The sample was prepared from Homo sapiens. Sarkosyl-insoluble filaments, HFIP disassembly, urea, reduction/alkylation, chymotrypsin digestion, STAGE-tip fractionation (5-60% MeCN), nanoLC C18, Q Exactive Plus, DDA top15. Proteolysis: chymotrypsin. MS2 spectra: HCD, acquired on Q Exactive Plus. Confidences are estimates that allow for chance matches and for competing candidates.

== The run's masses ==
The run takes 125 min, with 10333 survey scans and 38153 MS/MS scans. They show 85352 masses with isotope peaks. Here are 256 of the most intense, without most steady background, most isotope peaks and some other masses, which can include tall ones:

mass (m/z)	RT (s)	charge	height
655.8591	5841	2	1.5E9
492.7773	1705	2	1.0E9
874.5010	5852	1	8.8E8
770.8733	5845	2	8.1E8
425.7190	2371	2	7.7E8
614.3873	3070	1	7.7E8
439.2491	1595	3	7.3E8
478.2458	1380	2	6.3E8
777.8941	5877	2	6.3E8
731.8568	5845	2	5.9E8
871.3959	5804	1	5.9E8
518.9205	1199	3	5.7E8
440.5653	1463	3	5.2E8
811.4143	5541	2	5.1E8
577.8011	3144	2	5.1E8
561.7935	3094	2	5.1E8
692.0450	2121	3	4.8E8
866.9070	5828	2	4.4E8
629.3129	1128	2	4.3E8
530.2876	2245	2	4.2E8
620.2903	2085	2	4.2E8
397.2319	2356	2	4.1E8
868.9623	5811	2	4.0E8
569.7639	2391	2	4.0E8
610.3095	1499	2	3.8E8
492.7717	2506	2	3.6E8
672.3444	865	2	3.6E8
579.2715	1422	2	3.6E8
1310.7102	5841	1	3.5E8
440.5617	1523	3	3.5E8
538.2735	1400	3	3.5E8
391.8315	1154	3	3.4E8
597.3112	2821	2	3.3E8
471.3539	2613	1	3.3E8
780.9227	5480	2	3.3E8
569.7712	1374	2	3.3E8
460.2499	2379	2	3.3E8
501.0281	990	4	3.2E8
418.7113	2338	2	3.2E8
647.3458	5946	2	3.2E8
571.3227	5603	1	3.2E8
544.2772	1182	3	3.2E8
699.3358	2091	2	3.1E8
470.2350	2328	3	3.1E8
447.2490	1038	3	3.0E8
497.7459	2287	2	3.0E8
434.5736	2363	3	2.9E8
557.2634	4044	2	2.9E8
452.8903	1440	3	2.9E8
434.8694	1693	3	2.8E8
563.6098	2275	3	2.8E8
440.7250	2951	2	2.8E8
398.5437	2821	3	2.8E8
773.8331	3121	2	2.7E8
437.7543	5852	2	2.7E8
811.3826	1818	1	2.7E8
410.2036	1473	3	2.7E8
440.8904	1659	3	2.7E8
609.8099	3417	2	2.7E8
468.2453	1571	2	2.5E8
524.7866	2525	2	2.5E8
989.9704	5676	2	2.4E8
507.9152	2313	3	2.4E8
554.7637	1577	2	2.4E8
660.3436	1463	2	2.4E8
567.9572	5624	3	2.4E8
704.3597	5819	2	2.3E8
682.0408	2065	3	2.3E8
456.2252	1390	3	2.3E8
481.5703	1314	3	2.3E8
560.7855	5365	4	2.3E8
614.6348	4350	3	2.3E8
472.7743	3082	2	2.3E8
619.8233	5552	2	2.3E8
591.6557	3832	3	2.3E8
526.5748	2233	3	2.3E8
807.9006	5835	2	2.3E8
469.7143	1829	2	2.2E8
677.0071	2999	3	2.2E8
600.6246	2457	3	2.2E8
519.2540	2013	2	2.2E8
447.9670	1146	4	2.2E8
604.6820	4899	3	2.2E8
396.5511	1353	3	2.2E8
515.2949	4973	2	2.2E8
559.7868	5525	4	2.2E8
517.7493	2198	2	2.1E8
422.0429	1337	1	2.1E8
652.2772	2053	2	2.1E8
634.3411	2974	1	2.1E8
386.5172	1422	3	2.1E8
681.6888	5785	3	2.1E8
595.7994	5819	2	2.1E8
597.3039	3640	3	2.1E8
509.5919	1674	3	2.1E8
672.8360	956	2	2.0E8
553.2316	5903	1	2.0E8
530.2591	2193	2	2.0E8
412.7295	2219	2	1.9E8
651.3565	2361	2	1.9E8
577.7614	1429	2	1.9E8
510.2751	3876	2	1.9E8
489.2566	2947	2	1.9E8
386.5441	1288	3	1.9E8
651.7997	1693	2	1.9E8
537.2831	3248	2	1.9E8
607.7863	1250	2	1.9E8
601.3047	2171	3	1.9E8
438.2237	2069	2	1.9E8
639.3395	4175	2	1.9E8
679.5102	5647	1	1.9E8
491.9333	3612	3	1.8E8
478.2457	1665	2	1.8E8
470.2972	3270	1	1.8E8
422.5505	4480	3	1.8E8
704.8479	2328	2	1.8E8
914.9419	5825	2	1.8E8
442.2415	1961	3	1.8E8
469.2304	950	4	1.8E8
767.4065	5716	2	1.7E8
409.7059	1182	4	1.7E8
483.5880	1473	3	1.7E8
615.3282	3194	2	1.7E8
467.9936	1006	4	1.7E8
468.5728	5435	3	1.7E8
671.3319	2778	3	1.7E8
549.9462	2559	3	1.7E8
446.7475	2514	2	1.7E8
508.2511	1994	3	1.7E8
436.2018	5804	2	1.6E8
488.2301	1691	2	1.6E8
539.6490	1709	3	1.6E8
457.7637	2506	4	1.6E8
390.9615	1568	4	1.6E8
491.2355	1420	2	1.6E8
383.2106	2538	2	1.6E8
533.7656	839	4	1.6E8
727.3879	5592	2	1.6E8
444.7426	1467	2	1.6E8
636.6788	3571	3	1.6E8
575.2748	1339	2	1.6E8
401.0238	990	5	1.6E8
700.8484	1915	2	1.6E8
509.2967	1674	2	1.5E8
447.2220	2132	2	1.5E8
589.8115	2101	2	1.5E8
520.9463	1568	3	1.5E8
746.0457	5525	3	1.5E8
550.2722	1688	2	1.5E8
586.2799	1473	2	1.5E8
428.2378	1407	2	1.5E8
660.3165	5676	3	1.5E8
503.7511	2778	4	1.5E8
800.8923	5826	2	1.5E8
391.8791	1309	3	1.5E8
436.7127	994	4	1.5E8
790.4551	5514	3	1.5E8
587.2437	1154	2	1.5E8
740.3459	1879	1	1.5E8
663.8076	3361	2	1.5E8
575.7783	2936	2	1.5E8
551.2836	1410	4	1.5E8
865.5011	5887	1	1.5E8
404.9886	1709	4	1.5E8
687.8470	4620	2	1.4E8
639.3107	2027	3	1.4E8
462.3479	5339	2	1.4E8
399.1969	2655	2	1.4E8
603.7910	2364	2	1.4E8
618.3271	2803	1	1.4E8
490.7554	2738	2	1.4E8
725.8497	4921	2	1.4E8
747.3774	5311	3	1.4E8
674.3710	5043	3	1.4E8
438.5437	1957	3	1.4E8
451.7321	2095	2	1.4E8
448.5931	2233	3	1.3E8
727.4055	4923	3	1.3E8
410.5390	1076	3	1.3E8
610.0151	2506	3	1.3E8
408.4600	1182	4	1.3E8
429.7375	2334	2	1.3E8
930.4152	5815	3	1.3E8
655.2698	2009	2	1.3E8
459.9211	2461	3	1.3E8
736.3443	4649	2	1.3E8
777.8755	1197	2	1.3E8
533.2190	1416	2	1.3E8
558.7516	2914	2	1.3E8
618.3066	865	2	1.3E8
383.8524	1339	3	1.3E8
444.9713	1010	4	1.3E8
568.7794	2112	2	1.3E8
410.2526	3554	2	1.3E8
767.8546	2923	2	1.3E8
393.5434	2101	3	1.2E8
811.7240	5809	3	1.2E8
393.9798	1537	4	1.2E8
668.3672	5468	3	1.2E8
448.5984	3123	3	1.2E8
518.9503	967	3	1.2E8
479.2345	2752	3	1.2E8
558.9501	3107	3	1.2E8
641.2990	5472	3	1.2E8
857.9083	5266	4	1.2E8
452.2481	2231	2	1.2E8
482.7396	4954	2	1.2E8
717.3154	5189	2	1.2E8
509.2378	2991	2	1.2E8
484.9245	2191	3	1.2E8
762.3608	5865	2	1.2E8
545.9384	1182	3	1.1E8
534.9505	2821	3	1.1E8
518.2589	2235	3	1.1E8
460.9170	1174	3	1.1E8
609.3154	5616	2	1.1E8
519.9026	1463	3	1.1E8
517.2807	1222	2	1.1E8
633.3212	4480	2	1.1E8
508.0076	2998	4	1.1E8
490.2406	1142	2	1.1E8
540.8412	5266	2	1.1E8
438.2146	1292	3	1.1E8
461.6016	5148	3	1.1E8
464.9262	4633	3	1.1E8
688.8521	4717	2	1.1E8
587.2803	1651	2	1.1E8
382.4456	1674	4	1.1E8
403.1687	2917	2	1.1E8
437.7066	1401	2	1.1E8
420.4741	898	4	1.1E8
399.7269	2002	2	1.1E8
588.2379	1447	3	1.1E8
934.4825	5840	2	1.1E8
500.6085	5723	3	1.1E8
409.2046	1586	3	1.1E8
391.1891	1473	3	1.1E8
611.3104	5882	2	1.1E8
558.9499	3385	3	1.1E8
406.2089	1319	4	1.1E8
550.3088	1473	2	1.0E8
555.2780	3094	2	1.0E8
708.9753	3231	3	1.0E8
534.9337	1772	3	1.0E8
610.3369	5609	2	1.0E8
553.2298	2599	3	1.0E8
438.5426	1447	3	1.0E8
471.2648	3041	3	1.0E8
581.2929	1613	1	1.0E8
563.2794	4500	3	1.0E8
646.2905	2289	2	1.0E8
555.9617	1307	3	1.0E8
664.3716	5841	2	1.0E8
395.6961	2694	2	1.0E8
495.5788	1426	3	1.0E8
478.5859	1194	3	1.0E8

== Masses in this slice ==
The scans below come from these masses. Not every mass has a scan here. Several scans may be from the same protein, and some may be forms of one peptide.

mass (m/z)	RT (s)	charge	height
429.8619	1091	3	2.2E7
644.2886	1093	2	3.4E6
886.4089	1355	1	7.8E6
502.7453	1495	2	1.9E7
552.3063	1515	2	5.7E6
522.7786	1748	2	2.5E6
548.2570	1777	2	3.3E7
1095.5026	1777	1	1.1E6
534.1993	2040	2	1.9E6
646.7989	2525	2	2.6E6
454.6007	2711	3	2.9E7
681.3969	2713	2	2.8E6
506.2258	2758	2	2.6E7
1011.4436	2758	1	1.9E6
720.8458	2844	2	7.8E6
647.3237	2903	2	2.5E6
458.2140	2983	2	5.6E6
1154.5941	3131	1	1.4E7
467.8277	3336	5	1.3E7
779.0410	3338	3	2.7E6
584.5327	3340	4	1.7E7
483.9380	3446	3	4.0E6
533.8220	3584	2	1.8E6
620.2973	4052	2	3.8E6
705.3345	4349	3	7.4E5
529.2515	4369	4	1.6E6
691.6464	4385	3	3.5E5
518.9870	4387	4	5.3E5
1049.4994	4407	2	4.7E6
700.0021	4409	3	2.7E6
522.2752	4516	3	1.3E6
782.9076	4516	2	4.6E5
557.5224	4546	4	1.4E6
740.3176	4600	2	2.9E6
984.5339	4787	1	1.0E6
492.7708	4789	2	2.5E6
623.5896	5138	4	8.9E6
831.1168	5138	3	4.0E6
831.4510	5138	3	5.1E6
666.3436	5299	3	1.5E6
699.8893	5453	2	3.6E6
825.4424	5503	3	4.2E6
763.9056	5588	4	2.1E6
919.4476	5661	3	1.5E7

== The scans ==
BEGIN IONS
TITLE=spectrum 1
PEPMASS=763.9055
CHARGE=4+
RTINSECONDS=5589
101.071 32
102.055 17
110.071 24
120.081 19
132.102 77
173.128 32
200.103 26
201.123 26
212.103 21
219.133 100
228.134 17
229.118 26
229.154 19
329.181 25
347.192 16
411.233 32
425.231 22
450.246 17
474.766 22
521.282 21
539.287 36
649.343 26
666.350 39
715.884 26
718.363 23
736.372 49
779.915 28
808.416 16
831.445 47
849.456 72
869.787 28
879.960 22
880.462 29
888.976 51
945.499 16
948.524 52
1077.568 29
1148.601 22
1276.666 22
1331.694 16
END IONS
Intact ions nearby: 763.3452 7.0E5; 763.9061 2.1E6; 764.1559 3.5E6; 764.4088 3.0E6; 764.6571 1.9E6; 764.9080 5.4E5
Best match: AAVAHAQSLVEAQPNVDKLVEDHLAVQSL
P(correct): 99%
From: 2-oxoglutarate dehydrogenase complex component E1 (OGDH, Q02218)
Assigned peaks: 132.102 y1, 219.133 y2, 347.192 y3, 888.976 y16(2+), 450.246 b5, 521.282 b6, 649.343 b7, 736.372 b8, 849.456 b9, 425.231 b9(2+), 948.524 b10, 474.766 b10(2+), 1077.568 b11, 539.287 b11(2+), 1148.601 b12, 1276.666 b13, 808.416 b23(3+), 869.787 b25(3+), 945.499 b27(3+), 201.123 y2-H2O, 329.181 y3-H2O, 880.462 y16-NH3(2+), 718.363 b8-H2O, 831.445 b9-H2O, 200.103 internal AQ, 212.103 internal PN, 228.134 internal VQ, 229.118 internal VE, 101.071 imm. Q, 102.055 imm. E, 110.071 imm. H

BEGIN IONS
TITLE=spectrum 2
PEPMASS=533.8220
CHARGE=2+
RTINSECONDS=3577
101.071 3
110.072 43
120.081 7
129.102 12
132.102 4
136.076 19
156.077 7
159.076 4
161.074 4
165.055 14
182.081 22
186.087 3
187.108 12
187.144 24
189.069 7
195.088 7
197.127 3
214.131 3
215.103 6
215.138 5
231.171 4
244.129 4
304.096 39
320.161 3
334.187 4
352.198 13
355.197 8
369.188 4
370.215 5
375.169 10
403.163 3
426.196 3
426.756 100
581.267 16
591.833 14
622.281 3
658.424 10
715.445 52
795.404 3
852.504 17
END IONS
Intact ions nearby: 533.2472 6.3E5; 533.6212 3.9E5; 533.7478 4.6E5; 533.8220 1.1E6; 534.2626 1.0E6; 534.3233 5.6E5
Best match: TIHGGLSRIL
P(correct): 90%
From: 2-oxoglutarate dehydrogenase complex component E1 (OGDH, Q02218)
Assigned peaks: 132.102 y1, 658.424 y6, 715.445 y7, 852.504 y8, 426.756 y8(2+), 215.138 b2, 352.198 b3, 197.127 b2-H2O, 334.187 b3-H2O, 187.144 a2, 195.088 internal HG, 110.072 imm. H

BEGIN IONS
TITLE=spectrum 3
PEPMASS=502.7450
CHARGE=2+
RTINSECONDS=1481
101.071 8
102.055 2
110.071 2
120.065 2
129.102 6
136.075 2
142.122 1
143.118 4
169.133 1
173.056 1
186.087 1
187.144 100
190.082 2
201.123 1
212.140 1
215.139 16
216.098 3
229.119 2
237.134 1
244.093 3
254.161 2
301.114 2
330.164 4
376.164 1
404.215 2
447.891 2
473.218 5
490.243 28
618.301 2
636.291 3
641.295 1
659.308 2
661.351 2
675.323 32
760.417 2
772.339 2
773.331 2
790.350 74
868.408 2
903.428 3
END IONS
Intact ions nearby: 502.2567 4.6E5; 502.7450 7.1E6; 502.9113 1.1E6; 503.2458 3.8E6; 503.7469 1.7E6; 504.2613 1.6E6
Best match: TLDGQPRSM
P(correct): 99%
From: 2-oxoglutarate dehydrogenase complex component E1 (OGDH, Q02218)
Assigned peaks: 490.243 y4, 618.301 y5, 675.323 y6, 790.350 y7, 903.428 y8, 215.139 b2, 330.164 b3, 376.164 y3-NH3, 473.218 y4-NH3, 772.339 y7-H2O, 187.144 a2, 173.056 internal DG, 186.087 internal GQ, 201.123 internal LD-CO, 229.119 internal LD, 254.161 internal PR, 301.114 internal DGQ, 101.071 imm. Q

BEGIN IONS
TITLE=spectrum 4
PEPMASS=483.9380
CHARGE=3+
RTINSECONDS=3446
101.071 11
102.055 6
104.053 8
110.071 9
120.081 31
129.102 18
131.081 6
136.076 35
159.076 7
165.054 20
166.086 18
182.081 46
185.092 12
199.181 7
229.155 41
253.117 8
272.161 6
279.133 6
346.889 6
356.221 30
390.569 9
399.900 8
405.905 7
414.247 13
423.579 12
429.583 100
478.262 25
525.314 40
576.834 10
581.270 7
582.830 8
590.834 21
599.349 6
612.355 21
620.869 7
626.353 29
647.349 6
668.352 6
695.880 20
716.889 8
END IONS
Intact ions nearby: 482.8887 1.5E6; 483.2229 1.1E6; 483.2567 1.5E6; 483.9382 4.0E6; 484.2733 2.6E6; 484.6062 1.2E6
Best match: REIIRRLEMAY
P(correct): 90%
From: 2-oxoglutarate dehydrogenase complex component E1 (OGDH, Q02218)
Assigned peaks: 182.081 y1, 253.117 y2, 582.830 y9(2+), 647.349 y10(2+), 599.349 b9(2+), 525.314 b8-NH3(2+), 590.834 b9-NH3(2+), 626.353 b10-NH3(2+), 478.262 parent-NH3(3+), 102.055 imm. E, 104.053 imm. M, 136.076 imm. Y

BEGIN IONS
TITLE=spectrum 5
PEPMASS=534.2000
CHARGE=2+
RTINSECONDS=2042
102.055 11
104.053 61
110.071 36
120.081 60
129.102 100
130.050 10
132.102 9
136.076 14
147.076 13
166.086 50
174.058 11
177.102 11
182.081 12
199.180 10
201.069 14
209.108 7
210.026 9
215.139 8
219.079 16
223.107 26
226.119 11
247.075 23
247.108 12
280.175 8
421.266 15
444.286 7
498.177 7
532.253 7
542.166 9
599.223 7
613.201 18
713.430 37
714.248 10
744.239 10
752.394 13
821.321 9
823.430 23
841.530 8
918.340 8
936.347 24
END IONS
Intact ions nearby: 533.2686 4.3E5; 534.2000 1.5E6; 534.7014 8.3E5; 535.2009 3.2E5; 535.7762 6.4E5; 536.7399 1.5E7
Best match: MDEC(cam)HATGF
P(correct): 99%
From: 2-amino-3-ketobutyrate coenzyme A ligase, mitochondrial (GCAT, O75600)
Assigned peaks: 166.086 y1, 223.107 y2, 532.253 y5, 821.321 y7, 936.347 y8, 247.075 b2, 744.239 b6, 918.340 y8-H2O, 219.079 a2, 498.177 internal EC(cam)HA, 542.166 internal DEC(cam)H, 102.055 imm. E, 104.053 imm. M, 110.071 imm. H, 120.081 imm. F

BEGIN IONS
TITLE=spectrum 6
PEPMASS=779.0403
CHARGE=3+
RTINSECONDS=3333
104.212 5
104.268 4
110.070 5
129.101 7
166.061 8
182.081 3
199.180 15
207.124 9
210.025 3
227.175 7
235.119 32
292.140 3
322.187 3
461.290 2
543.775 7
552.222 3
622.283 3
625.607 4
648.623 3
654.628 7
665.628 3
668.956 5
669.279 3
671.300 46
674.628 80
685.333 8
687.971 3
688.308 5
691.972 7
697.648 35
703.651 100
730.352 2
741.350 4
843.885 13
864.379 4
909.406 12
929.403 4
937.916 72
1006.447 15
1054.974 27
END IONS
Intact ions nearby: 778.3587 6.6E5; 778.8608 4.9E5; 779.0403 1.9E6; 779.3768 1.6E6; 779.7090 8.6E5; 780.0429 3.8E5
Best match: LLPHGMEGMGPEHSSARPERF
P(correct): 90%
From: 2-oxoglutarate dehydrogenase complex component E1 (OGDH, Q02218) (or a close relative)
Assigned peaks: 322.187 y2, 543.775 y9(2+), 685.333 y12(2+), 843.885 y15(2+), 909.406 y16(2+), 937.916 y17(2+), 1006.447 y18(2+), 671.300 y18(3+), 1054.974 y19(2+), 703.651 y19(3+), 741.350 y20(3+), 227.175 b2, 461.290 b4, 929.403 y17-NH3(2+), 199.180 a2, 292.140 internal PHG, 552.222 internal PHGME, 110.070 imm. H

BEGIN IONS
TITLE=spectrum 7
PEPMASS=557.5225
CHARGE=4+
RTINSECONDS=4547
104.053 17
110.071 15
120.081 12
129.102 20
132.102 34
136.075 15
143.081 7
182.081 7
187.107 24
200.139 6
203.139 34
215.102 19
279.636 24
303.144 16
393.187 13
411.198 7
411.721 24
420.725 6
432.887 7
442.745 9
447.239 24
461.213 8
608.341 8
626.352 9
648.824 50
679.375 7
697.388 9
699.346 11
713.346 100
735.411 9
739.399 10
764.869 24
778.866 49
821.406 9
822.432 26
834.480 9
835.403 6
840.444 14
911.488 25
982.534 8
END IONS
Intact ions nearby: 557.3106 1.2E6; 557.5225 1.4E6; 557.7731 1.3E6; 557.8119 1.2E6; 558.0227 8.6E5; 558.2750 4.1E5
Best match: LRHPEARSSFDEMLPGTHF
P(correct): 90%
From: 2-oxoglutarate dehydrogenase complex component E1 (OGDH, Q02218)
Assigned peaks: 303.144 y2, 461.213 y4, 279.636 y5(2+), 648.824 b11(2+), 432.887 b11(3+), 713.346 b12(2+), 778.866 b13(2+), 835.403 b14(2+), 393.187 internal PGTH, 104.053 imm. M, 110.071 imm. H, 120.081 imm. F

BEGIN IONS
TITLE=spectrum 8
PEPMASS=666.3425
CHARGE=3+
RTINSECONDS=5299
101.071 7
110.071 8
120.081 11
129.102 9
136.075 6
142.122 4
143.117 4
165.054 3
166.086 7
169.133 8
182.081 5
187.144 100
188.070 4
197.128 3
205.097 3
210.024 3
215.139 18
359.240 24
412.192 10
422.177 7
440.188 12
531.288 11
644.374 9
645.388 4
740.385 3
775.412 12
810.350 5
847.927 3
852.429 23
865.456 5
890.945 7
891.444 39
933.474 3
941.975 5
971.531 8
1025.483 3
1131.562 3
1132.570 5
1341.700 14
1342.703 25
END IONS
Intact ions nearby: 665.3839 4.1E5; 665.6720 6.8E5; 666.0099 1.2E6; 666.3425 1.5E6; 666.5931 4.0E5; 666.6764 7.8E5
Best match: TISGASHPIC(cam)PVMLGDARL via the M+2 peak
P(correct): 90%
From: 2-amino-3-ketobutyrate coenzyme A ligase, mitochondrial (GCAT, O75600)
Assigned peaks: 359.240 y3, 531.288 y5, 644.374 y6, 775.412 y7, 971.531 y9, 1131.562 y10, 1341.700 y12, 890.945 y17(2+), 215.139 b2, 197.128 b2-H2O, 187.144 a2, 110.071 imm. H, 891.444 y17(2+) M+1, 1132.570 y10 M+1, 1342.703 y12 M+1

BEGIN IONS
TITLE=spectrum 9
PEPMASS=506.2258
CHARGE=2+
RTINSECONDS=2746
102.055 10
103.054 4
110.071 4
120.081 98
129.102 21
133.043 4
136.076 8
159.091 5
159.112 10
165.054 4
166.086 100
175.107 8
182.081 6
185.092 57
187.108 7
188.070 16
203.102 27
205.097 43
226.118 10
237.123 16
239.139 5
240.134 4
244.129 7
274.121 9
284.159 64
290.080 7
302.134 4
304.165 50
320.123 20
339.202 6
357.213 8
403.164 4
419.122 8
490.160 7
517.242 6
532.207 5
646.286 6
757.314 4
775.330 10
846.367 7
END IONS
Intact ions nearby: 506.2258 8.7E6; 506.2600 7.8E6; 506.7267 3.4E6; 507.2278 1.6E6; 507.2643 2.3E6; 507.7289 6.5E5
Best match: DKIC(cam)EEAF
P(correct): 95%
From: 2-oxoglutarate dehydrogenase complex component E1 (OGDH, Q02218)
Assigned peaks: 166.086 y1, 237.123 y2, 244.129 b2, 357.213 b3, 517.242 b4, 646.286 b5, 775.330 b6, 846.367 b7, 226.118 b2-H2O, 339.202 b3-H2O, 757.314 b6-H2O, 403.164 internal IC(cam)E, 419.122 internal C(cam)EE, 490.160 internal C(cam)EEA, 532.207 internal IC(cam)EE, 102.055 imm. E, 120.081 imm. F, 133.043 imm. C(cam)

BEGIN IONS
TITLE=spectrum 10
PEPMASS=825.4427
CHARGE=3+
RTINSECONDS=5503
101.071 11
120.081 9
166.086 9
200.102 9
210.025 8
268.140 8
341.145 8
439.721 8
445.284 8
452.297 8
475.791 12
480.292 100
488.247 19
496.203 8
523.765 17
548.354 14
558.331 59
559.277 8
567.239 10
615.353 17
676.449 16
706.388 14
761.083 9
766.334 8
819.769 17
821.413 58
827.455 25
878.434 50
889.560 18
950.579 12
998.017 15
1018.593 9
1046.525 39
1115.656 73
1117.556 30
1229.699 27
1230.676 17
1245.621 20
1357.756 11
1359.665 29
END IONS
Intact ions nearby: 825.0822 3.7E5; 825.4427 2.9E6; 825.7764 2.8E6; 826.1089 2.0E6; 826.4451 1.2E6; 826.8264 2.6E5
Best match: (pyro)-QRVIPEDGPAAQNPENVKRLLF
P(correct): 99%
From: 2-oxoglutarate dehydrogenase complex component E1 (OGDH, Q02218)
Assigned peaks: 166.086 y1, 548.354 y4, 676.449 y5, 889.560 y7, 445.284 y7(2+), 1018.593 y8, 1115.656 y9, 558.331 y9(2+), 1229.699 y10, 615.353 y10(2+), 1357.756 y11, 827.455 y15(2+), 998.017 y18(2+), 268.140 b2, 480.292 b4, 706.388 b6, 821.413 b7, 878.434 b8, 439.721 b8(2+), 488.247 b9(2+), 1046.525 b10, 523.765 b10(2+), 1117.556 b11, 1245.621 b12, 1359.665 b13, 452.297 a4, 819.769 parent-NH3(3+), 200.102 internal AQ, 341.145 internal NPE, 496.203 internal PEDGP, 567.239 internal PEDGPA, 101.071 imm. Q, 120.081 imm. F

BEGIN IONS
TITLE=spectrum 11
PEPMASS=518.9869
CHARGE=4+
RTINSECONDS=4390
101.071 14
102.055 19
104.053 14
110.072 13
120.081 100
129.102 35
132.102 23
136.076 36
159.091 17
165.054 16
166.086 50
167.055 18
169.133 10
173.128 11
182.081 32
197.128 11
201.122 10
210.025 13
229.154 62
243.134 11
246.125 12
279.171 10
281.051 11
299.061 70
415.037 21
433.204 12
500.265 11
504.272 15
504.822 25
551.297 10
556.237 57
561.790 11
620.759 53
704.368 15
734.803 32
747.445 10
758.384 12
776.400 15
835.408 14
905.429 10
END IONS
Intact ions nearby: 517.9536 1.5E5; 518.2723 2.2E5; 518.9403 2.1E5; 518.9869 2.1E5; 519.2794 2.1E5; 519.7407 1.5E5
Best match: RRN(deam)GHNEMDEPMFTQPL
P(correct): 85%
Lower-ranked matches: RRNGHN(deam)EMDEPMFTQPL (prob. 5%)
From: 2-oxoglutarate dehydrogenase complex component E1 (OGDH, Q02218)
Assigned peaks, taking the likeliest candidate: 132.102 y1, 229.154 y2, 243.134 b4(2+), 246.125 b6(3+), 433.204 b7(2+), 556.237 b9(2+), 620.759 b10(2+), 734.803 b12(2+), 101.071 imm. Q, 102.055 imm. E, 104.053 imm. M, 110.072 imm. H, 120.081 imm. F

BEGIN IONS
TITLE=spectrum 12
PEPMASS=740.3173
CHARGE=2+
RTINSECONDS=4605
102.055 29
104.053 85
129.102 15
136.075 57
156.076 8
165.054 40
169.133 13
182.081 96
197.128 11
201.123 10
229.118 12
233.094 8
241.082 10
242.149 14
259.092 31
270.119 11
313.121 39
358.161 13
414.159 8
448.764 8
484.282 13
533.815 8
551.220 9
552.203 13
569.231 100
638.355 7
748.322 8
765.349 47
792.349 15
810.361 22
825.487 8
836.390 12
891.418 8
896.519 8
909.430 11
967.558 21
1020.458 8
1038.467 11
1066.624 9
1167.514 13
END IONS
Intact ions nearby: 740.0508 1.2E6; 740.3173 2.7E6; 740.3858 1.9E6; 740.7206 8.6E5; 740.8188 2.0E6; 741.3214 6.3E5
Best match: LSGTSSNYVEEMY
P(correct): 98%
From: 2-oxoglutarate dehydrogenase complex component E1 (OGDH, Q02218)
Assigned peaks: 182.081 y1, 313.121 y2, 201.123 b2, 810.361 b8, 909.430 b9, 1038.467 b10, 1167.514 b11, 792.349 b8-H2O, 891.418 b9-H2O, 1020.458 b10-H2O, 229.118 internal VE, 241.082 internal EE-H2O, 259.092 internal EE, 358.161 internal VEE, 102.055 imm. E, 104.053 imm. M, 136.075 imm. Y
Likely co-fragmented peptide: AGLVEKVQAAVGTSAAPVPSDNH/3 at m/z 740.05, with 156.076 y1, 242.149 b3, 270.119 y2, 569.231 y5, 765.349 y7, 825.487 b8, 836.390 y8, 896.519 b9, 967.558 b10, 1066.624 b11

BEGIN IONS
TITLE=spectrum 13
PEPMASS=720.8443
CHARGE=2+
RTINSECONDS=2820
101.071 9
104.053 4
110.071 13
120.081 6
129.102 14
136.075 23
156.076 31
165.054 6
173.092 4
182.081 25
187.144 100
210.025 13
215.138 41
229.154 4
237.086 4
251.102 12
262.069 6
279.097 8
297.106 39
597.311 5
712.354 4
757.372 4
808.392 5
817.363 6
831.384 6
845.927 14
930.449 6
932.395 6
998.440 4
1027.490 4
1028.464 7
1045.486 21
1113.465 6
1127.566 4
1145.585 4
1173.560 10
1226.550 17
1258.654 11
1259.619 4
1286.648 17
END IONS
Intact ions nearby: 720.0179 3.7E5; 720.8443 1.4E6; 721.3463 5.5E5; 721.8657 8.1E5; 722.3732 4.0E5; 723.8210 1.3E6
Best match: TIIDKSSENGVDY
P(correct): 90%
From: 2-oxoglutarate dehydrogenase complex component E1 (OGDH, Q02218)
Assigned peaks: 182.081 y1, 297.106 y2, 998.440 y9, 1113.465 y10, 1226.550 y11, 215.138 b2, 1259.619 b12, 279.097 y2-H2O, 187.144 a2, 136.075 imm. Y

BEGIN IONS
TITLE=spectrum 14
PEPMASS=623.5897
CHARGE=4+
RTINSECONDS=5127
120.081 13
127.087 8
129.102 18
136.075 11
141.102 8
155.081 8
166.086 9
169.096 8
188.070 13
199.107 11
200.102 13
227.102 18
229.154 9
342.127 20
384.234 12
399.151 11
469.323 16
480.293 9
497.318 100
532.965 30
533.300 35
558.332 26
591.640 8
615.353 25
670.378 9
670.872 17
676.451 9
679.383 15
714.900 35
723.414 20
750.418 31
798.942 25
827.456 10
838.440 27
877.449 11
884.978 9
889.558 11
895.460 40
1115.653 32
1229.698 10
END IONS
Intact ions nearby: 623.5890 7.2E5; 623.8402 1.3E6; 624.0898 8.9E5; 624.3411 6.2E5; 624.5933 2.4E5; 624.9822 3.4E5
Against scan 10, this peptide measures about 17.02 Da heavier. The peaks in common include that scan's y1, y5, y7, y9, y9(2+), y10, y10(2+) and y15(2+). Moved by the same mass: that scan's b4 to 497.318, b6 to 723.414, b7 to 838.440, b8 to 895.460.
Best match: QRVIPEDGPAAQNPENVKRLLF
P(correct): 99%
From: 2-oxoglutarate dehydrogenase complex component E1 (OGDH, Q02218)
Assigned peaks: 166.086 y1, 676.451 y5, 889.558 y7, 1115.653 y9, 558.332 y9(2+), 1229.698 y10, 615.353 y10(2+), 679.383 y11(2+), 714.900 y12(2+), 750.418 y13(2+), 798.942 y14(2+), 532.965 y14(3+), 827.456 y15(2+), 384.234 b3, 497.318 b4, 723.414 b6, 838.440 b7, 895.460 b8, 670.378 y11-H2O(2+), 670.872 y11-NH3(2+), 480.293 b4-NH3, 877.449 b8-H2O, 469.323 a4, 127.087 internal GP-CO, 141.102 internal PA-CO, 155.081 internal GP, 169.096 internal PA, 199.107 internal PE-CO, 200.102 internal AQ, 227.102 internal PE, 342.127 internal PED, 399.151 internal PEDG, 120.081 imm. F, 533.300 y14(3+) M+1

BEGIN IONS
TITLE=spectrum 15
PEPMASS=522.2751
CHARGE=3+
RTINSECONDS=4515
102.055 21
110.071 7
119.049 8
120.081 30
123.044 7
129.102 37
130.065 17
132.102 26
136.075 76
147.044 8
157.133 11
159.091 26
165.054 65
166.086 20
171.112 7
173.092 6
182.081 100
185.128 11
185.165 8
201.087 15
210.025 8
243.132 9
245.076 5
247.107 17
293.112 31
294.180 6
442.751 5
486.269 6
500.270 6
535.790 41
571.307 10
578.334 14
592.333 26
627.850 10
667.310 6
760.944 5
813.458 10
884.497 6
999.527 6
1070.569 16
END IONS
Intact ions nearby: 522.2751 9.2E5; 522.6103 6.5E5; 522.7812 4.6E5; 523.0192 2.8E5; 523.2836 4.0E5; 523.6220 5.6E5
Best match: VKNRTVDWALAEY
P(correct): 98%
From: 2-oxoglutarate dehydrogenase complex component E1 (OGDH, Q02218)
Assigned peaks: 182.081 y1, 813.458 b7, 999.527 b8, 500.270 b8(2+), 1070.569 b9, 535.790 b9(2+), 592.333 b10(2+), 627.850 b11(2+), 293.112 y2-H2O, 157.133 internal AL-CO, 173.092 internal AE-CO, 185.128 internal AL, 201.087 internal AE, 102.055 imm. E, 136.075 imm. Y, 159.091 imm. W

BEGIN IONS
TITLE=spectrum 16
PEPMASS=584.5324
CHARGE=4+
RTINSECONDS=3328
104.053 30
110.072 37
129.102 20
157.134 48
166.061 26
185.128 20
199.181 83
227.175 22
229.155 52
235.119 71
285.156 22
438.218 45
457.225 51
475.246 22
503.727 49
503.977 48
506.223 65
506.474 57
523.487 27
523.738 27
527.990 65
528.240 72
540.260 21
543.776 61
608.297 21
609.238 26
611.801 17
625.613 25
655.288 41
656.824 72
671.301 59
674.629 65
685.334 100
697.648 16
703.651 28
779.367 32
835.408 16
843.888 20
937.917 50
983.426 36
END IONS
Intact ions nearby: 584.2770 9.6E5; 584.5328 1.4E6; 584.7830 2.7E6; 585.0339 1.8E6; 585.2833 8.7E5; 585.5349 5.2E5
The same neutral mass as scan 6, in a different charge state and at about the same time. Recurring here: that scan's b2, y9(2+), y12(2+), y15(2+), y17(2+), y18(3+) and y19(3+).
Best match: LLPHGMEGMGPEHSSARPERF
P(correct): 99%
From: 2-oxoglutarate dehydrogenase complex component E1 (OGDH, Q02218) (or a close relative)
Assigned peaks: 475.246 y8(2+), 543.776 y9(2+), 608.297 y10(2+), 656.824 y11(2+), 438.218 y11(3+), 685.334 y12(2+), 457.225 y12(3+), 779.367 y14(2+), 843.888 y15(2+), 937.917 y17(2+), 625.613 y17(3+), 671.301 y18(3+), 503.727 y18(4+), 703.651 y19(3+), 527.990 y19(4+), 227.175 b2, 835.408 b8, 199.181 a2, 235.119 internal PH, 104.053 imm. M, 110.072 imm. H, 503.977 y18(4+) M+1, 528.240 y19(4+) M+1

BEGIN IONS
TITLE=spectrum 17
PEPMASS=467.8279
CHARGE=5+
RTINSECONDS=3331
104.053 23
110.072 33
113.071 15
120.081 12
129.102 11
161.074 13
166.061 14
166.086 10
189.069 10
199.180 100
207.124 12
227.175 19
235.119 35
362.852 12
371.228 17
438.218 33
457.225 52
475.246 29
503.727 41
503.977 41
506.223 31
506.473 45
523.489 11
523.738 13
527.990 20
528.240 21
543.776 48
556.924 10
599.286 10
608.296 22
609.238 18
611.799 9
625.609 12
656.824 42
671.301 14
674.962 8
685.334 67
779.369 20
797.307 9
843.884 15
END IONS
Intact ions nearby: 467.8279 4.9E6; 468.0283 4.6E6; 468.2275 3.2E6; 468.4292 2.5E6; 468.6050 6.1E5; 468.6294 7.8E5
The same neutral mass as scan 16, in a different charge state and at about the same time. Recurring here: scan 16's y11(2+), y11(3+), y12(2+), y12(3+), y14(2+), y15(2+), y17(3+) and y18(3+).
Best match: LLPHGMEGMGPEHSSARPERF
P(correct): 99%
From: 2-oxoglutarate dehydrogenase complex component E1 (OGDH, Q02218) (or a close relative)
Assigned peaks: 166.086 y1, 475.246 y8(2+), 543.776 y9(2+), 362.852 y9(3+), 608.296 y10(2+), 656.824 y11(2+), 438.218 y11(3+), 685.334 y12(2+), 457.225 y12(3+), 779.369 y14(2+), 843.884 y15(2+), 625.609 y17(3+), 671.301 y18(3+), 227.175 b2, 599.286 y10-H2O(2+), 199.180 a2, 161.074 internal GM-CO, 189.069 internal GM, 207.124 internal PH-CO, 235.119 internal PH, 104.053 imm. M, 110.072 imm. H, 120.081 imm. F

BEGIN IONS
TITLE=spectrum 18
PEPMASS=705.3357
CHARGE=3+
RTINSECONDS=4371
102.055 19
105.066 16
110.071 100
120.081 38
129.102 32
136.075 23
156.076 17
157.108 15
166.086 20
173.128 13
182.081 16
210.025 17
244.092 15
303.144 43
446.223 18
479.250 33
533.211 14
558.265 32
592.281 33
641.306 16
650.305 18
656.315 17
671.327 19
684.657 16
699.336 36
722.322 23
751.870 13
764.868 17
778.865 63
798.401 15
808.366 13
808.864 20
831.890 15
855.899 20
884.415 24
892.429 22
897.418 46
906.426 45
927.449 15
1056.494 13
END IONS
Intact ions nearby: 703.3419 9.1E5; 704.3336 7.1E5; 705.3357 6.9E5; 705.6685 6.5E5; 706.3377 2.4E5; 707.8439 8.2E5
Relative to scan 7, this peptide measures about 113.08 Da lighter. Shared peaks include scan 7's y2. Moved by the same mass, divided by the ion's charge: scan 7's b11(2+) to 592.281 (b10(2+) here), b13(2+) to 722.322 (b12(2+) here), b14(2+) to 778.865 (b13(2+) here).
Best match: RHPEARSSFDEMLPGTHF
P(correct): 90%
From: 2-oxoglutarate dehydrogenase complex component E1 (OGDH, Q02218)
Assigned peaks: 166.086 y1, 303.144 y2, 558.265 y5, 592.281 b10(2+), 722.322 b12(2+), 778.865 b13(2+), 855.899 b15(2+), 906.426 b16(2+), 897.418 b16-H2O(2+), 102.055 imm. E, 110.071 imm. H, 120.081 imm. F

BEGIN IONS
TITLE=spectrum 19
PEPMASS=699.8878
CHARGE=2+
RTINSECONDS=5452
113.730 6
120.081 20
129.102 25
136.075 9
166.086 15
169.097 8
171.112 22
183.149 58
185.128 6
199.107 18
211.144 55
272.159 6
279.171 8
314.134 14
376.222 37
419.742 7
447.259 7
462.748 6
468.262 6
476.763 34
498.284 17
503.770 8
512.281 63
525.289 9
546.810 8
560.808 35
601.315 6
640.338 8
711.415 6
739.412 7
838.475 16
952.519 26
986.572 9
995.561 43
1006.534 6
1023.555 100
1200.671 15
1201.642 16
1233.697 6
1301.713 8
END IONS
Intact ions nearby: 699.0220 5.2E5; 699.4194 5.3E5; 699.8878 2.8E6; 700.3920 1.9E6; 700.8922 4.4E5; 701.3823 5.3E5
Best match: PTDVARVVNAPIF
P(correct): 99%
From: 2-oxoglutarate dehydrogenase complex component E1 (OGDH, Q02218) (or a close relative)
Assigned peaks: 166.086 y1, 279.171 y2, 376.222 y3, 447.259 y4, 986.572 y9, 1200.671 y11, 1301.713 y12, 199.107 b2, 314.134 b3, 640.338 b6, 739.412 b7, 838.475 b8, 419.742 b8(2+), 952.519 b9, 476.763 b9(2+), 1023.555 b10, 512.281 b10(2+), 560.808 b11(2+), 1233.697 b12, 1006.534 b10-NH3, 503.770 b10-NH3(2+), 171.112 a2, 711.415 a7, 995.561 a10, 169.097 internal AP, 183.149 internal PI-CO, 211.144 internal PI, 120.081 imm. F

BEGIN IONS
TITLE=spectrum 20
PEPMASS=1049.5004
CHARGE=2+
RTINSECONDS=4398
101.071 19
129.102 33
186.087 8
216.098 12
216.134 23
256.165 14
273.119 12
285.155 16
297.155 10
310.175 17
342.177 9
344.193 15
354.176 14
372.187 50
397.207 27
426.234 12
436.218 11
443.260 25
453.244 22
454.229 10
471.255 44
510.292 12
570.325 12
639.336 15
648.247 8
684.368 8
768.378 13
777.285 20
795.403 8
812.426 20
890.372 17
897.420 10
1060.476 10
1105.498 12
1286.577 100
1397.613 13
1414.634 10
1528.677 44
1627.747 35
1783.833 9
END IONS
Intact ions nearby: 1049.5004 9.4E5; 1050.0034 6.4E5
Best match: VSQGVVNQPEYEEEISKY
P(correct): 99%
From: 2-oxoglutarate dehydrogenase complex component E1 (OGDH, Q02218)
Assigned peaks: 310.175 y2, 397.207 y3, 510.292 y4, 639.336 y5, 768.378 y6, 897.420 y7, 1060.476 y8, 1286.577 y10, 1414.634 y11, 1528.677 y12, 1627.747 y13, 1783.833 y15, 372.187 b4, 471.255 b5, 570.325 b6, 684.368 b7, 812.426 b8, 1397.613 y11-NH3, 297.155 b3-H2O, 354.176 b4-H2O, 453.244 b5-H2O, 454.229 b5-NH3, 795.403 b8-NH3, 344.193 a4, 443.260 a5, 186.087 internal QG, 216.098 internal SQ, 216.134 internal SK, 256.165 internal GVV, 273.119 internal SQG, 285.155 internal QGV, 342.177 internal VNQ, 648.247 internal PEYEE, 101.071 imm. Q

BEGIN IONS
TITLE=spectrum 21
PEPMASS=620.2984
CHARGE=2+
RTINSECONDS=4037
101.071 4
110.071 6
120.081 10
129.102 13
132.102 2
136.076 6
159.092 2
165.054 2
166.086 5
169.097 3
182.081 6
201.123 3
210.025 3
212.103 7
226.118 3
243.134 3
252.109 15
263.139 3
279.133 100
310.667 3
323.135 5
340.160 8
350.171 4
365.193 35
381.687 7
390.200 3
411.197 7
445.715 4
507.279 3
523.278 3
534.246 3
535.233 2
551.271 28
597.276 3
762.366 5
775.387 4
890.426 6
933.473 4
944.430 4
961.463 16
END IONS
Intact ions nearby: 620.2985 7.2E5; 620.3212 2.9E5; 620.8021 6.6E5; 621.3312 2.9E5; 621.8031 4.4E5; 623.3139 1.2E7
Best match: NHLWPNQAPY
P(correct): 99%
From: 2-oxoglutarate dehydrogenase complex component E1 (OGDH, Q02218)
Assigned peaks: 182.081 y1, 279.133 y2, 350.171 y3, 252.109 b2, 365.193 b3, 551.271 b4, 762.366 b6, 381.687 b6(2+), 890.426 b7, 445.715 b7(2+), 961.463 b8, 534.246 b4-NH3, 944.430 b8-NH3, 523.278 a4, 933.473 a8, 169.097 internal AP, 212.103 internal PN, 340.160 internal PNQ, 411.197 internal PNQA, 101.071 imm. Q, 110.071 imm. H, 136.076 imm. Y, 159.092 imm. W

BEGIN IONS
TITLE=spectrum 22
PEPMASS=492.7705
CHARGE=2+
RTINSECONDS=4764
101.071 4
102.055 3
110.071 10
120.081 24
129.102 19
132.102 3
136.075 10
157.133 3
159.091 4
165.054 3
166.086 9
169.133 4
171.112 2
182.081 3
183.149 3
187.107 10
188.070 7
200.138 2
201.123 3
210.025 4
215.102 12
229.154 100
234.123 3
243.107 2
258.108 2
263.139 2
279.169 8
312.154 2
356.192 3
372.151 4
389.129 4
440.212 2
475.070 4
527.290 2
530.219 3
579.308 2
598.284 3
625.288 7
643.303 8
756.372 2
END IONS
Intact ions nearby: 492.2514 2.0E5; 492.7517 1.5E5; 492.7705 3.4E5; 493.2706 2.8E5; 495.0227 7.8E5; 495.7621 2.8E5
Best match: IGGQESALPL
P(correct): 99%
From: 2-oxoglutarate dehydrogenase complex component E1 (OGDH, Q02218)
Assigned peaks: 132.102 y1, 229.154 y2, 171.112 b2, 356.192 b4, 643.303 b7, 625.288 b7-H2O, 200.138 a3, 243.107 internal GGQ, 258.108 internal QE, 372.151 internal GGQE, 101.071 imm. Q, 102.055 imm. E

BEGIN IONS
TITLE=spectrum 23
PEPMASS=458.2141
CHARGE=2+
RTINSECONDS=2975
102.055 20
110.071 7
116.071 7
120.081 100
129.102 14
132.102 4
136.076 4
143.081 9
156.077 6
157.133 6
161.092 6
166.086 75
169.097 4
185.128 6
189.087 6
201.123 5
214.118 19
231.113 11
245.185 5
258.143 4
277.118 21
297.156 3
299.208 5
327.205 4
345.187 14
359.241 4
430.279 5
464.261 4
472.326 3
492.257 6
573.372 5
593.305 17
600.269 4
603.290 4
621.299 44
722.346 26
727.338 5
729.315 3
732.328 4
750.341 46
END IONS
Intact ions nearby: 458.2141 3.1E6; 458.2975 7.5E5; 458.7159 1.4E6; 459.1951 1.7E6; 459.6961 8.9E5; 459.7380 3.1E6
Best match: STRFEEF
P(correct): 99%
From: 2-oxoglutarate dehydrogenase complex component E1 (OGDH, Q02218)
Assigned peaks: 166.086 y1, 727.338 y5, 189.087 b2, 345.187 b3, 492.257 b4, 621.299 b5, 750.341 b6, 277.118 y2-H2O, 603.290 b5-H2O, 732.328 b6-H2O, 161.092 a2, 464.261 a4, 593.305 a5, 722.346 a6, 102.055 imm. E, 120.081 imm. F

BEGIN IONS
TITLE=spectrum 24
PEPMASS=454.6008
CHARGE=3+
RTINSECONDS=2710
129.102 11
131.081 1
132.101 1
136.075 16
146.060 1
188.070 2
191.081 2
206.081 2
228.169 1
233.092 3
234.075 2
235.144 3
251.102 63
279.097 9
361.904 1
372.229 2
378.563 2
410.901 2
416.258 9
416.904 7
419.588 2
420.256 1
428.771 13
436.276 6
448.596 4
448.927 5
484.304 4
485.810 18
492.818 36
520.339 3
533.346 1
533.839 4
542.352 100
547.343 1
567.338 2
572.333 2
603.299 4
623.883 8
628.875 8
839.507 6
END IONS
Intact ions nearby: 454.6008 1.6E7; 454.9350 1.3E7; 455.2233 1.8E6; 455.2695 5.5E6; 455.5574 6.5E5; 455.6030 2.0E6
Best match: DYVKPRLRTTI
P(correct): 99%
From: 2-oxoglutarate dehydrogenase complex component E1 (OGDH, Q02218)
Assigned peaks: 132.101 y1, 428.771 y7(2+), 492.818 y8(2+), 542.352 y9(2+), 361.904 y9(3+), 623.883 y10(2+), 416.258 y10(3+), 279.097 b2, 839.507 y7-NH3, 420.256 y7-NH3(2+), 484.304 y8-NH3(2+), 533.346 y9-H2O(2+), 533.839 y9-NH3(2+), 251.102 a2, 448.596 parent-H2O(3+), 448.927 parent-NH3(3+), 228.169 internal VK, 136.075 imm. Y

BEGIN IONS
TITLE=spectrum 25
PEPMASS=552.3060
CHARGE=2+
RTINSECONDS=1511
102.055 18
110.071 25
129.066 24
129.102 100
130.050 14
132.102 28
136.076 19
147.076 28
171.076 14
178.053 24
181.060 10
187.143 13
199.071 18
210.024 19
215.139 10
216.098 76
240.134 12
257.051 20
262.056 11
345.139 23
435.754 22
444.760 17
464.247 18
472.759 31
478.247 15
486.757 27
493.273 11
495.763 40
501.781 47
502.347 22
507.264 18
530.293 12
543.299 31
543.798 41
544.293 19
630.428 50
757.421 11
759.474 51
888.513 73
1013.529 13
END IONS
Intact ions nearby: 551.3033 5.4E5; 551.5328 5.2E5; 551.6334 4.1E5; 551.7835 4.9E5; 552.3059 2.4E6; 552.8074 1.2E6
Best match: TNEEKRTLL
P(correct): 98%
From: 2-oxoglutarate dehydrogenase complex component E1 (OGDH, Q02218)
Assigned peaks: 132.102 y1, 630.428 y5, 759.474 y6, 888.513 y7, 444.760 y7(2+), 501.781 y8(2+), 216.098 b2, 345.139 b3, 486.757 b8(2+), 435.754 y7-H2O(2+), 493.273 y8-NH3(2+), 199.071 b2-NH3, 478.247 b8-NH3(2+), 543.299 parent-H2O(2+), 187.143 internal TL-CO, 215.139 internal TL, 102.055 imm. E, 543.798 parent-H2O(2+) M+1

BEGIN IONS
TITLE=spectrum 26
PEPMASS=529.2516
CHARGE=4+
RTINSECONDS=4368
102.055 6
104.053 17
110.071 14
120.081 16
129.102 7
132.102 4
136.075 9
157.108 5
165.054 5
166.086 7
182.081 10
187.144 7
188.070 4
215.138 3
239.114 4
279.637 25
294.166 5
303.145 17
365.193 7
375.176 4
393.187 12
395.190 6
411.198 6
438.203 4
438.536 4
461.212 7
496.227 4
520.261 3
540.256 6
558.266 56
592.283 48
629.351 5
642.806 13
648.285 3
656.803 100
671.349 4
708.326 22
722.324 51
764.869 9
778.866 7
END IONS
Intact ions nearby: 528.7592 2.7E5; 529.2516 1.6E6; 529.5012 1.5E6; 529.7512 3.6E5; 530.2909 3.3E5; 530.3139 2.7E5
Same neutral mass as scan 18, in a different charge state and at about the same time. The peaks in common include that scan's b10(2+), b12(2+), b13(2+), y1, y2 and y5.
Best match: RHPEARSSFDEMLPGTHF
P(correct): 99%
From: 2-oxoglutarate dehydrogenase complex component E1 (OGDH, Q02218)
Assigned peaks: 166.086 y1, 303.145 y2, 461.212 y4, 558.266 y5, 279.637 y5(2+), 671.349 y6, 294.166 b2, 520.261 b4, 592.283 b10(2+), 395.190 b10(3+), 656.803 b11(2+), 438.203 b11(3+), 722.324 b12(2+), 778.866 b13(2+), 540.256 y5-H2O, 648.285 b11-NH3(2+), 239.114 internal TH, 393.187 internal PGTH, 102.055 imm. E, 104.053 imm. M, 110.071 imm. H, 120.081 imm. F, 438.536 b11(3+) M+1

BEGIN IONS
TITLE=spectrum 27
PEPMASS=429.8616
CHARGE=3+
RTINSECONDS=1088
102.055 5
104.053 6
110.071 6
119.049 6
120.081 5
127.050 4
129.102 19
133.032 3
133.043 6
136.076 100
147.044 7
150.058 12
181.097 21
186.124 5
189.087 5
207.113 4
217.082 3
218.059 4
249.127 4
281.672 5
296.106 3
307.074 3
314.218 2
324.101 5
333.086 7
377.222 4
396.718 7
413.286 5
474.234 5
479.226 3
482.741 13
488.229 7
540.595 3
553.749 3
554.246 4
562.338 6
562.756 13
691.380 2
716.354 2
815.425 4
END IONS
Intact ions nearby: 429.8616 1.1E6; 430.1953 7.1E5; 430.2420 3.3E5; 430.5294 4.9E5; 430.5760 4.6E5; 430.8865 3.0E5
Best match: YC(cam)GDTEGKKVM
P(correct): 99%
From: 2-oxoglutarate dehydrogenase complex component E1 (OGDH, Q02218)
Assigned peaks: 150.058 y1, 249.127 y2, 377.222 y3, 562.338 y5, 281.672 y5(2+), 691.380 y6, 396.718 y7(2+), 482.741 y9(2+), 562.756 y10(2+), 324.101 b2, 553.749 y10-H2O(2+), 554.246 y10-NH3(2+), 296.106 a2, 186.124 internal GK, 189.087 internal DT-CO, 217.082 internal DT, 218.059 internal C(cam)G, 314.218 internal GKK, 333.086 internal C(cam)GD, 413.286 internal GKKV, 102.055 imm. E, 104.053 imm. M, 133.043 imm. C(cam), 136.076 imm. Y

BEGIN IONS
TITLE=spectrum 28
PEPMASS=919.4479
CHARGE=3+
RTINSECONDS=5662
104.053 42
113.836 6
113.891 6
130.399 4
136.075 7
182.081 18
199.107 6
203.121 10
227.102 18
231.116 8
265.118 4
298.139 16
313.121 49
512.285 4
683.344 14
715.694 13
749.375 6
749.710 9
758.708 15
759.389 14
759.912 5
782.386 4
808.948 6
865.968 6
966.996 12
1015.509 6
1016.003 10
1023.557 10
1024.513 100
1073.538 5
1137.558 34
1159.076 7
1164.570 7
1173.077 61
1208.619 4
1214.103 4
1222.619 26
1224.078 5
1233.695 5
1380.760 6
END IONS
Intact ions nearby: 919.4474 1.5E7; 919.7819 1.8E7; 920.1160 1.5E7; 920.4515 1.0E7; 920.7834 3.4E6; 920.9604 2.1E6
Against scan 19, the neutral mass is about 1357.56 Da heavier. Shared peaks include that scan's b2, b10, b10(2+) and b12.
Best match: PTDVARVVNAPIFHVNSDDPEAVMY
P(correct): 99%
From: 2-oxoglutarate dehydrogenase complex component E1 (OGDH, Q02218)
Assigned peaks: 182.081 y1, 313.121 y2, 199.107 b2, 1023.557 b10, 512.285 b10(2+), 1233.695 b12, 1380.760 b13, 808.948 b15(2+), 865.968 b16(2+), 966.996 b18(2+), 1024.513 b19(2+), 1137.558 b21(2+), 1173.077 b22(2+), 1222.619 b23(2+), 1015.509 b19-H2O(2+), 1016.003 b19-NH3(2+), 1164.570 b22-NH3(2+), 1214.103 b23-NH3(2+), 203.121 internal VM-CO, 227.102 internal PE, 231.116 internal VM, 298.139 internal PEA, 104.053 imm. M, 136.075 imm. Y

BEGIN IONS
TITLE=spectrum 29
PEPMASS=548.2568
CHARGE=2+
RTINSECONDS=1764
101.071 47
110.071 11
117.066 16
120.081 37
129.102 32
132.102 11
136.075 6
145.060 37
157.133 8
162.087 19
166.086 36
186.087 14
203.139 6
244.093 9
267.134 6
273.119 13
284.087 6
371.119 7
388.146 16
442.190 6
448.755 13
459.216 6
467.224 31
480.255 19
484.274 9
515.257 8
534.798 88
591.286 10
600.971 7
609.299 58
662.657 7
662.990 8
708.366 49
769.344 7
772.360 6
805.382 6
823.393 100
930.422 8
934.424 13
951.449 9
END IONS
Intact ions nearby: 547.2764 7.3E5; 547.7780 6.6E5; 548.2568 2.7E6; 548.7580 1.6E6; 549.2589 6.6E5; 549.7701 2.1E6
Best match: SGQDVERGTF
P(correct): 99%
From: 2-oxoglutarate dehydrogenase complex component E1 (OGDH, Q02218) (or a close relative)
Assigned peaks: 166.086 y1, 267.134 y2, 480.255 y4, 609.299 y5, 708.366 y6, 823.393 y7, 951.449 y8, 145.060 b2, 273.119 b3, 388.146 b4, 772.360 b7, 930.422 b9, 591.286 y5-H2O, 805.382 y7-H2O, 934.424 y8-NH3, 467.224 y8-H2O(2+), 371.119 b4-NH3, 117.066 a2, 186.087 internal GQ, 244.093 internal QD, 101.071 imm. Q, 120.081 imm. F

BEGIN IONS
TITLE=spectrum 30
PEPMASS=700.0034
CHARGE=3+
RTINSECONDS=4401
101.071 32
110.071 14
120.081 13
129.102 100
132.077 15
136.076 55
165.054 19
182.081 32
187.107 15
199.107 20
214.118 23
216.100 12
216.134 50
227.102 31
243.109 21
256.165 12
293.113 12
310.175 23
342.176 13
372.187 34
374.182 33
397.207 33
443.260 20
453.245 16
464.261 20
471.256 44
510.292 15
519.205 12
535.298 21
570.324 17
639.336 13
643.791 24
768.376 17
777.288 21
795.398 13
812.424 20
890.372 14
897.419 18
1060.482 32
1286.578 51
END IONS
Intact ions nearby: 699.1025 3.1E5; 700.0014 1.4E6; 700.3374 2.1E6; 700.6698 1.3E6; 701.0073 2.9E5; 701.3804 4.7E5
Same neutral mass as scan 20, at another charge and at about the same time. Recurring here: that scan's y2, y3, y4, y5, y6, y7, y8 and y10.
Best match: VSQGVVNQPEYEEEISKY
P(correct): 99%
From: 2-oxoglutarate dehydrogenase complex component E1 (OGDH, Q02218)
Assigned peaks: 182.081 y1, 310.175 y2, 397.207 y3, 199.107 y3(2+), 510.292 y4, 639.336 y5, 768.376 y6, 897.419 y7, 1060.482 y8, 1286.578 y10, 643.791 y10(2+), 187.107 b2, 372.187 b4, 471.256 b5, 570.324 b6, 812.424 b8, 453.245 b5-H2O, 795.398 b8-NH3, 443.260 a5, 214.118 internal VN, 216.100 internal SQ, 216.134 internal SK, 227.102 internal PE, 243.109 internal NQ, 256.165 internal GVV, 293.113 internal EY, 342.176 internal VNQ, 519.205 internal PEYE, 777.288 internal PEYEEE, 101.071 imm. Q, 136.076 imm. Y

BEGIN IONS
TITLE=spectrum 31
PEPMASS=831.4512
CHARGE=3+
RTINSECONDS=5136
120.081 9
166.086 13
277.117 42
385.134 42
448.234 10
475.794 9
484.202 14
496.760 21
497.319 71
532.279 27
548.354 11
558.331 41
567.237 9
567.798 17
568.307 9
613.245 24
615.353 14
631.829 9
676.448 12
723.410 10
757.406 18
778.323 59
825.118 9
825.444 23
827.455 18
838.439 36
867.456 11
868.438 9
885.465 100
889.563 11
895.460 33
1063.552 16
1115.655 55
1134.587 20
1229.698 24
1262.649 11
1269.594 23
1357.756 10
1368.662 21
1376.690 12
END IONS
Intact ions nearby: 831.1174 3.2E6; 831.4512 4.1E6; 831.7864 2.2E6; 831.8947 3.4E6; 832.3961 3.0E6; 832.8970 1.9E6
Best match: QRVIPEDGPAAQNPENVKRLLF via the M+1 peak
P(correct): 98%
From: 2-oxoglutarate dehydrogenase complex component E1 (OGDH, Q02218)
Assigned peaks: 166.086 y1, 548.354 y4, 676.448 y5, 889.563 y7, 1115.655 y9, 558.331 y9(2+), 1229.698 y10, 615.353 y10(2+), 1357.756 y11, 827.455 y15(2+), 497.319 b4, 723.410 b6, 838.439 b7, 895.460 b8, 448.234 b8(2+), 496.760 b9(2+), 1063.552 b10, 532.279 b10(2+), 1134.587 b11, 567.798 b11(2+), 1262.649 b12, 631.829 b12(2+), 1376.690 b13, 825.118 parent-H2O(3+), 825.444 parent-NH3(3+), 567.237 internal PEDGPA, 568.307 internal PENVK, 120.081 imm. F

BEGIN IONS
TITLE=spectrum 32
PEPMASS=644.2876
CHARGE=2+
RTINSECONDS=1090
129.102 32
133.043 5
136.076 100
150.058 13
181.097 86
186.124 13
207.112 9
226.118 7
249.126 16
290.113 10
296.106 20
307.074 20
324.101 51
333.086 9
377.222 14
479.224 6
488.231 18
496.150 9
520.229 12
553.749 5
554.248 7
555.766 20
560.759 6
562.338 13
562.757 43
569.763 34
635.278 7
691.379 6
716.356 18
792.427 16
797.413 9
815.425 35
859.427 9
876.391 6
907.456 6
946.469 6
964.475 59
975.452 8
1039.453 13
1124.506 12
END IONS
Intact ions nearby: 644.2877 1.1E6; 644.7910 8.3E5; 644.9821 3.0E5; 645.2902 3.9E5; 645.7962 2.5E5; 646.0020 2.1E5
The same neutral mass as scan 27, at another charge and at about the same time. Shared peaks include scan 27's b2, y1, y2, y3, y5, y6 and y10(2+).
Best match: YC(cam)GDTEGKKVM
P(correct): 99%
From: 2-oxoglutarate dehydrogenase complex component E1 (OGDH, Q02218)
Assigned peaks: 150.058 y1, 249.126 y2, 377.222 y3, 562.338 y5, 691.379 y6, 792.427 y7, 907.456 y8, 964.475 y9, 1124.506 y10, 562.757 y10(2+), 324.101 b2, 496.150 b4, 1039.453 b9, 520.229 b9(2+), 569.763 b10(2+), 946.469 y9-H2O, 553.749 y10-H2O(2+), 554.248 y10-NH3(2+), 560.759 b10-H2O(2+), 296.106 a2, 635.278 parent-H2O(2+), 186.124 internal GK, 333.086 internal C(cam)GD, 133.043 imm. C(cam), 136.076 imm. Y

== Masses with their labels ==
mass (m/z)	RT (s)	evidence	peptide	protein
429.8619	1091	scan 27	YC(cam)GDTEGKKVM	OGDH
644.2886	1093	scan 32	YC(cam)GDTEGKKVM	OGDH
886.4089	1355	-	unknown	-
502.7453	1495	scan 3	TLDGQPRSM	OGDH
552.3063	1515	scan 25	TNEEKRTLL	OGDH
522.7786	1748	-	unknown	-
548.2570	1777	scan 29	SGQDVERGTF	OGDH (or a close relative)
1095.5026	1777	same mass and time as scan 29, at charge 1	SGQDVERGTF	OGDH (or a close relative)
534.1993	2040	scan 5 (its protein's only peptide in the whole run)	MDEC(cam)HATGF	GCAT (rests on one peptide)
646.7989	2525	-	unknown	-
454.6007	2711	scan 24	DYVKPRLRTTI	OGDH
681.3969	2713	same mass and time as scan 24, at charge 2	DYVKPRLRTTI	OGDH
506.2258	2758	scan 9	DKIC(cam)EEAF	OGDH
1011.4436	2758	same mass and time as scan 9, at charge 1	DKIC(cam)EEAF	OGDH
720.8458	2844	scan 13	TIIDKSSENGVDY	OGDH
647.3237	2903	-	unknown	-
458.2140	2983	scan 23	STRFEEF	OGDH
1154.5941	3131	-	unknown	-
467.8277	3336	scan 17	LLPHGMEGMGPEHSSARPERF	OGDH (or a close relative)
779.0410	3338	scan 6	LLPHGMEGMGPEHSSARPERF	OGDH (or a close relative)
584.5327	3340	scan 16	LLPHGMEGMGPEHSSARPERF	OGDH (or a close relative)
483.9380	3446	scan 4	REIIRRLEMAY	OGDH
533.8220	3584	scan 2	TIHGGLSRIL	OGDH
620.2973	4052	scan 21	NHLWPNQAPY	OGDH
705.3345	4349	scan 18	RHPEARSSFDEMLPGTHF	OGDH
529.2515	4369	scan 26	RHPEARSSFDEMLPGTHF	OGDH
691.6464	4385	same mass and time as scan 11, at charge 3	RRN(deam)GHNEMDEPMFTQPL (site uncertain)	OGDH
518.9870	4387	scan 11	RRN(deam)GHNEMDEPMFTQPL (site uncertain)	OGDH
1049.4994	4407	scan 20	VSQGVVNQPEYEEEISKY	OGDH
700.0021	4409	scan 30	VSQGVVNQPEYEEEISKY	OGDH
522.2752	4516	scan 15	VKNRTVDWALAEY	OGDH
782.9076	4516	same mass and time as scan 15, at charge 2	VKNRTVDWALAEY	OGDH
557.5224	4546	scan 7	LRHPEARSSFDEMLPGTHF	OGDH
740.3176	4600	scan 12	LSGTSSNYVEEMY	OGDH
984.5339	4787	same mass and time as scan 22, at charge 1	IGGQESALPL	OGDH
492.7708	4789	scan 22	IGGQESALPL	OGDH
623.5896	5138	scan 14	QRVIPEDGPAAQNPENVKRLLF	OGDH
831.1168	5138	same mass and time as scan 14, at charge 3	QRVIPEDGPAAQNPENVKRLLF	OGDH
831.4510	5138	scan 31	QRVIPEDGPAAQNPENVKRLLF via the M+1 peak	OGDH
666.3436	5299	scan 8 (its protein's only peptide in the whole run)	TISGASHPIC(cam)PVMLGDARL via the M+2 peak	GCAT (rests on one peptide)
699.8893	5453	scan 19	PTDVARVVNAPIF	OGDH (or a close relative)
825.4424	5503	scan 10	(pyro)-QRVIPEDGPAAQNPENVKRLLF	OGDH
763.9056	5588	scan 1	AAVAHAQSLVEAQPNVDKLVEDHLAVQSL	OGDH
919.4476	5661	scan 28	PTDVARVVNAPIFHVNSDDPEAVMY	OGDH

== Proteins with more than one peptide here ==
- Scans 1, 2, 3, 4, 6, 7, 9, 10, 11, 12, 13, 14, 15, 16, 17, 18, 19, 20, 21, 22, 23, 24, 25, 26, 27, 28, 29, 30, 31 and 32: 23 peptides of 2-oxoglutarate dehydrogenase complex component E1 (OGDH, Q02218). These scans cover residues 50-62, 105-133, 194-214, 247-255, 261-267, 292-304, 394-404, 461-485, 509-525, 545-570, 594-602, 630-639, 646-658, 674-683, 704-713, 778-798, 863-903 and 967-977 of its 1023 residues. 3 of the peptides could also come from a close relative.
- Scans 5 and 8: 2 peptides of 2-amino-3-ketobutyrate coenzyme A ligase, mitochondrial (GCAT, O75600). These scans cover residues 230-238 and 340-358 of its 419 residues.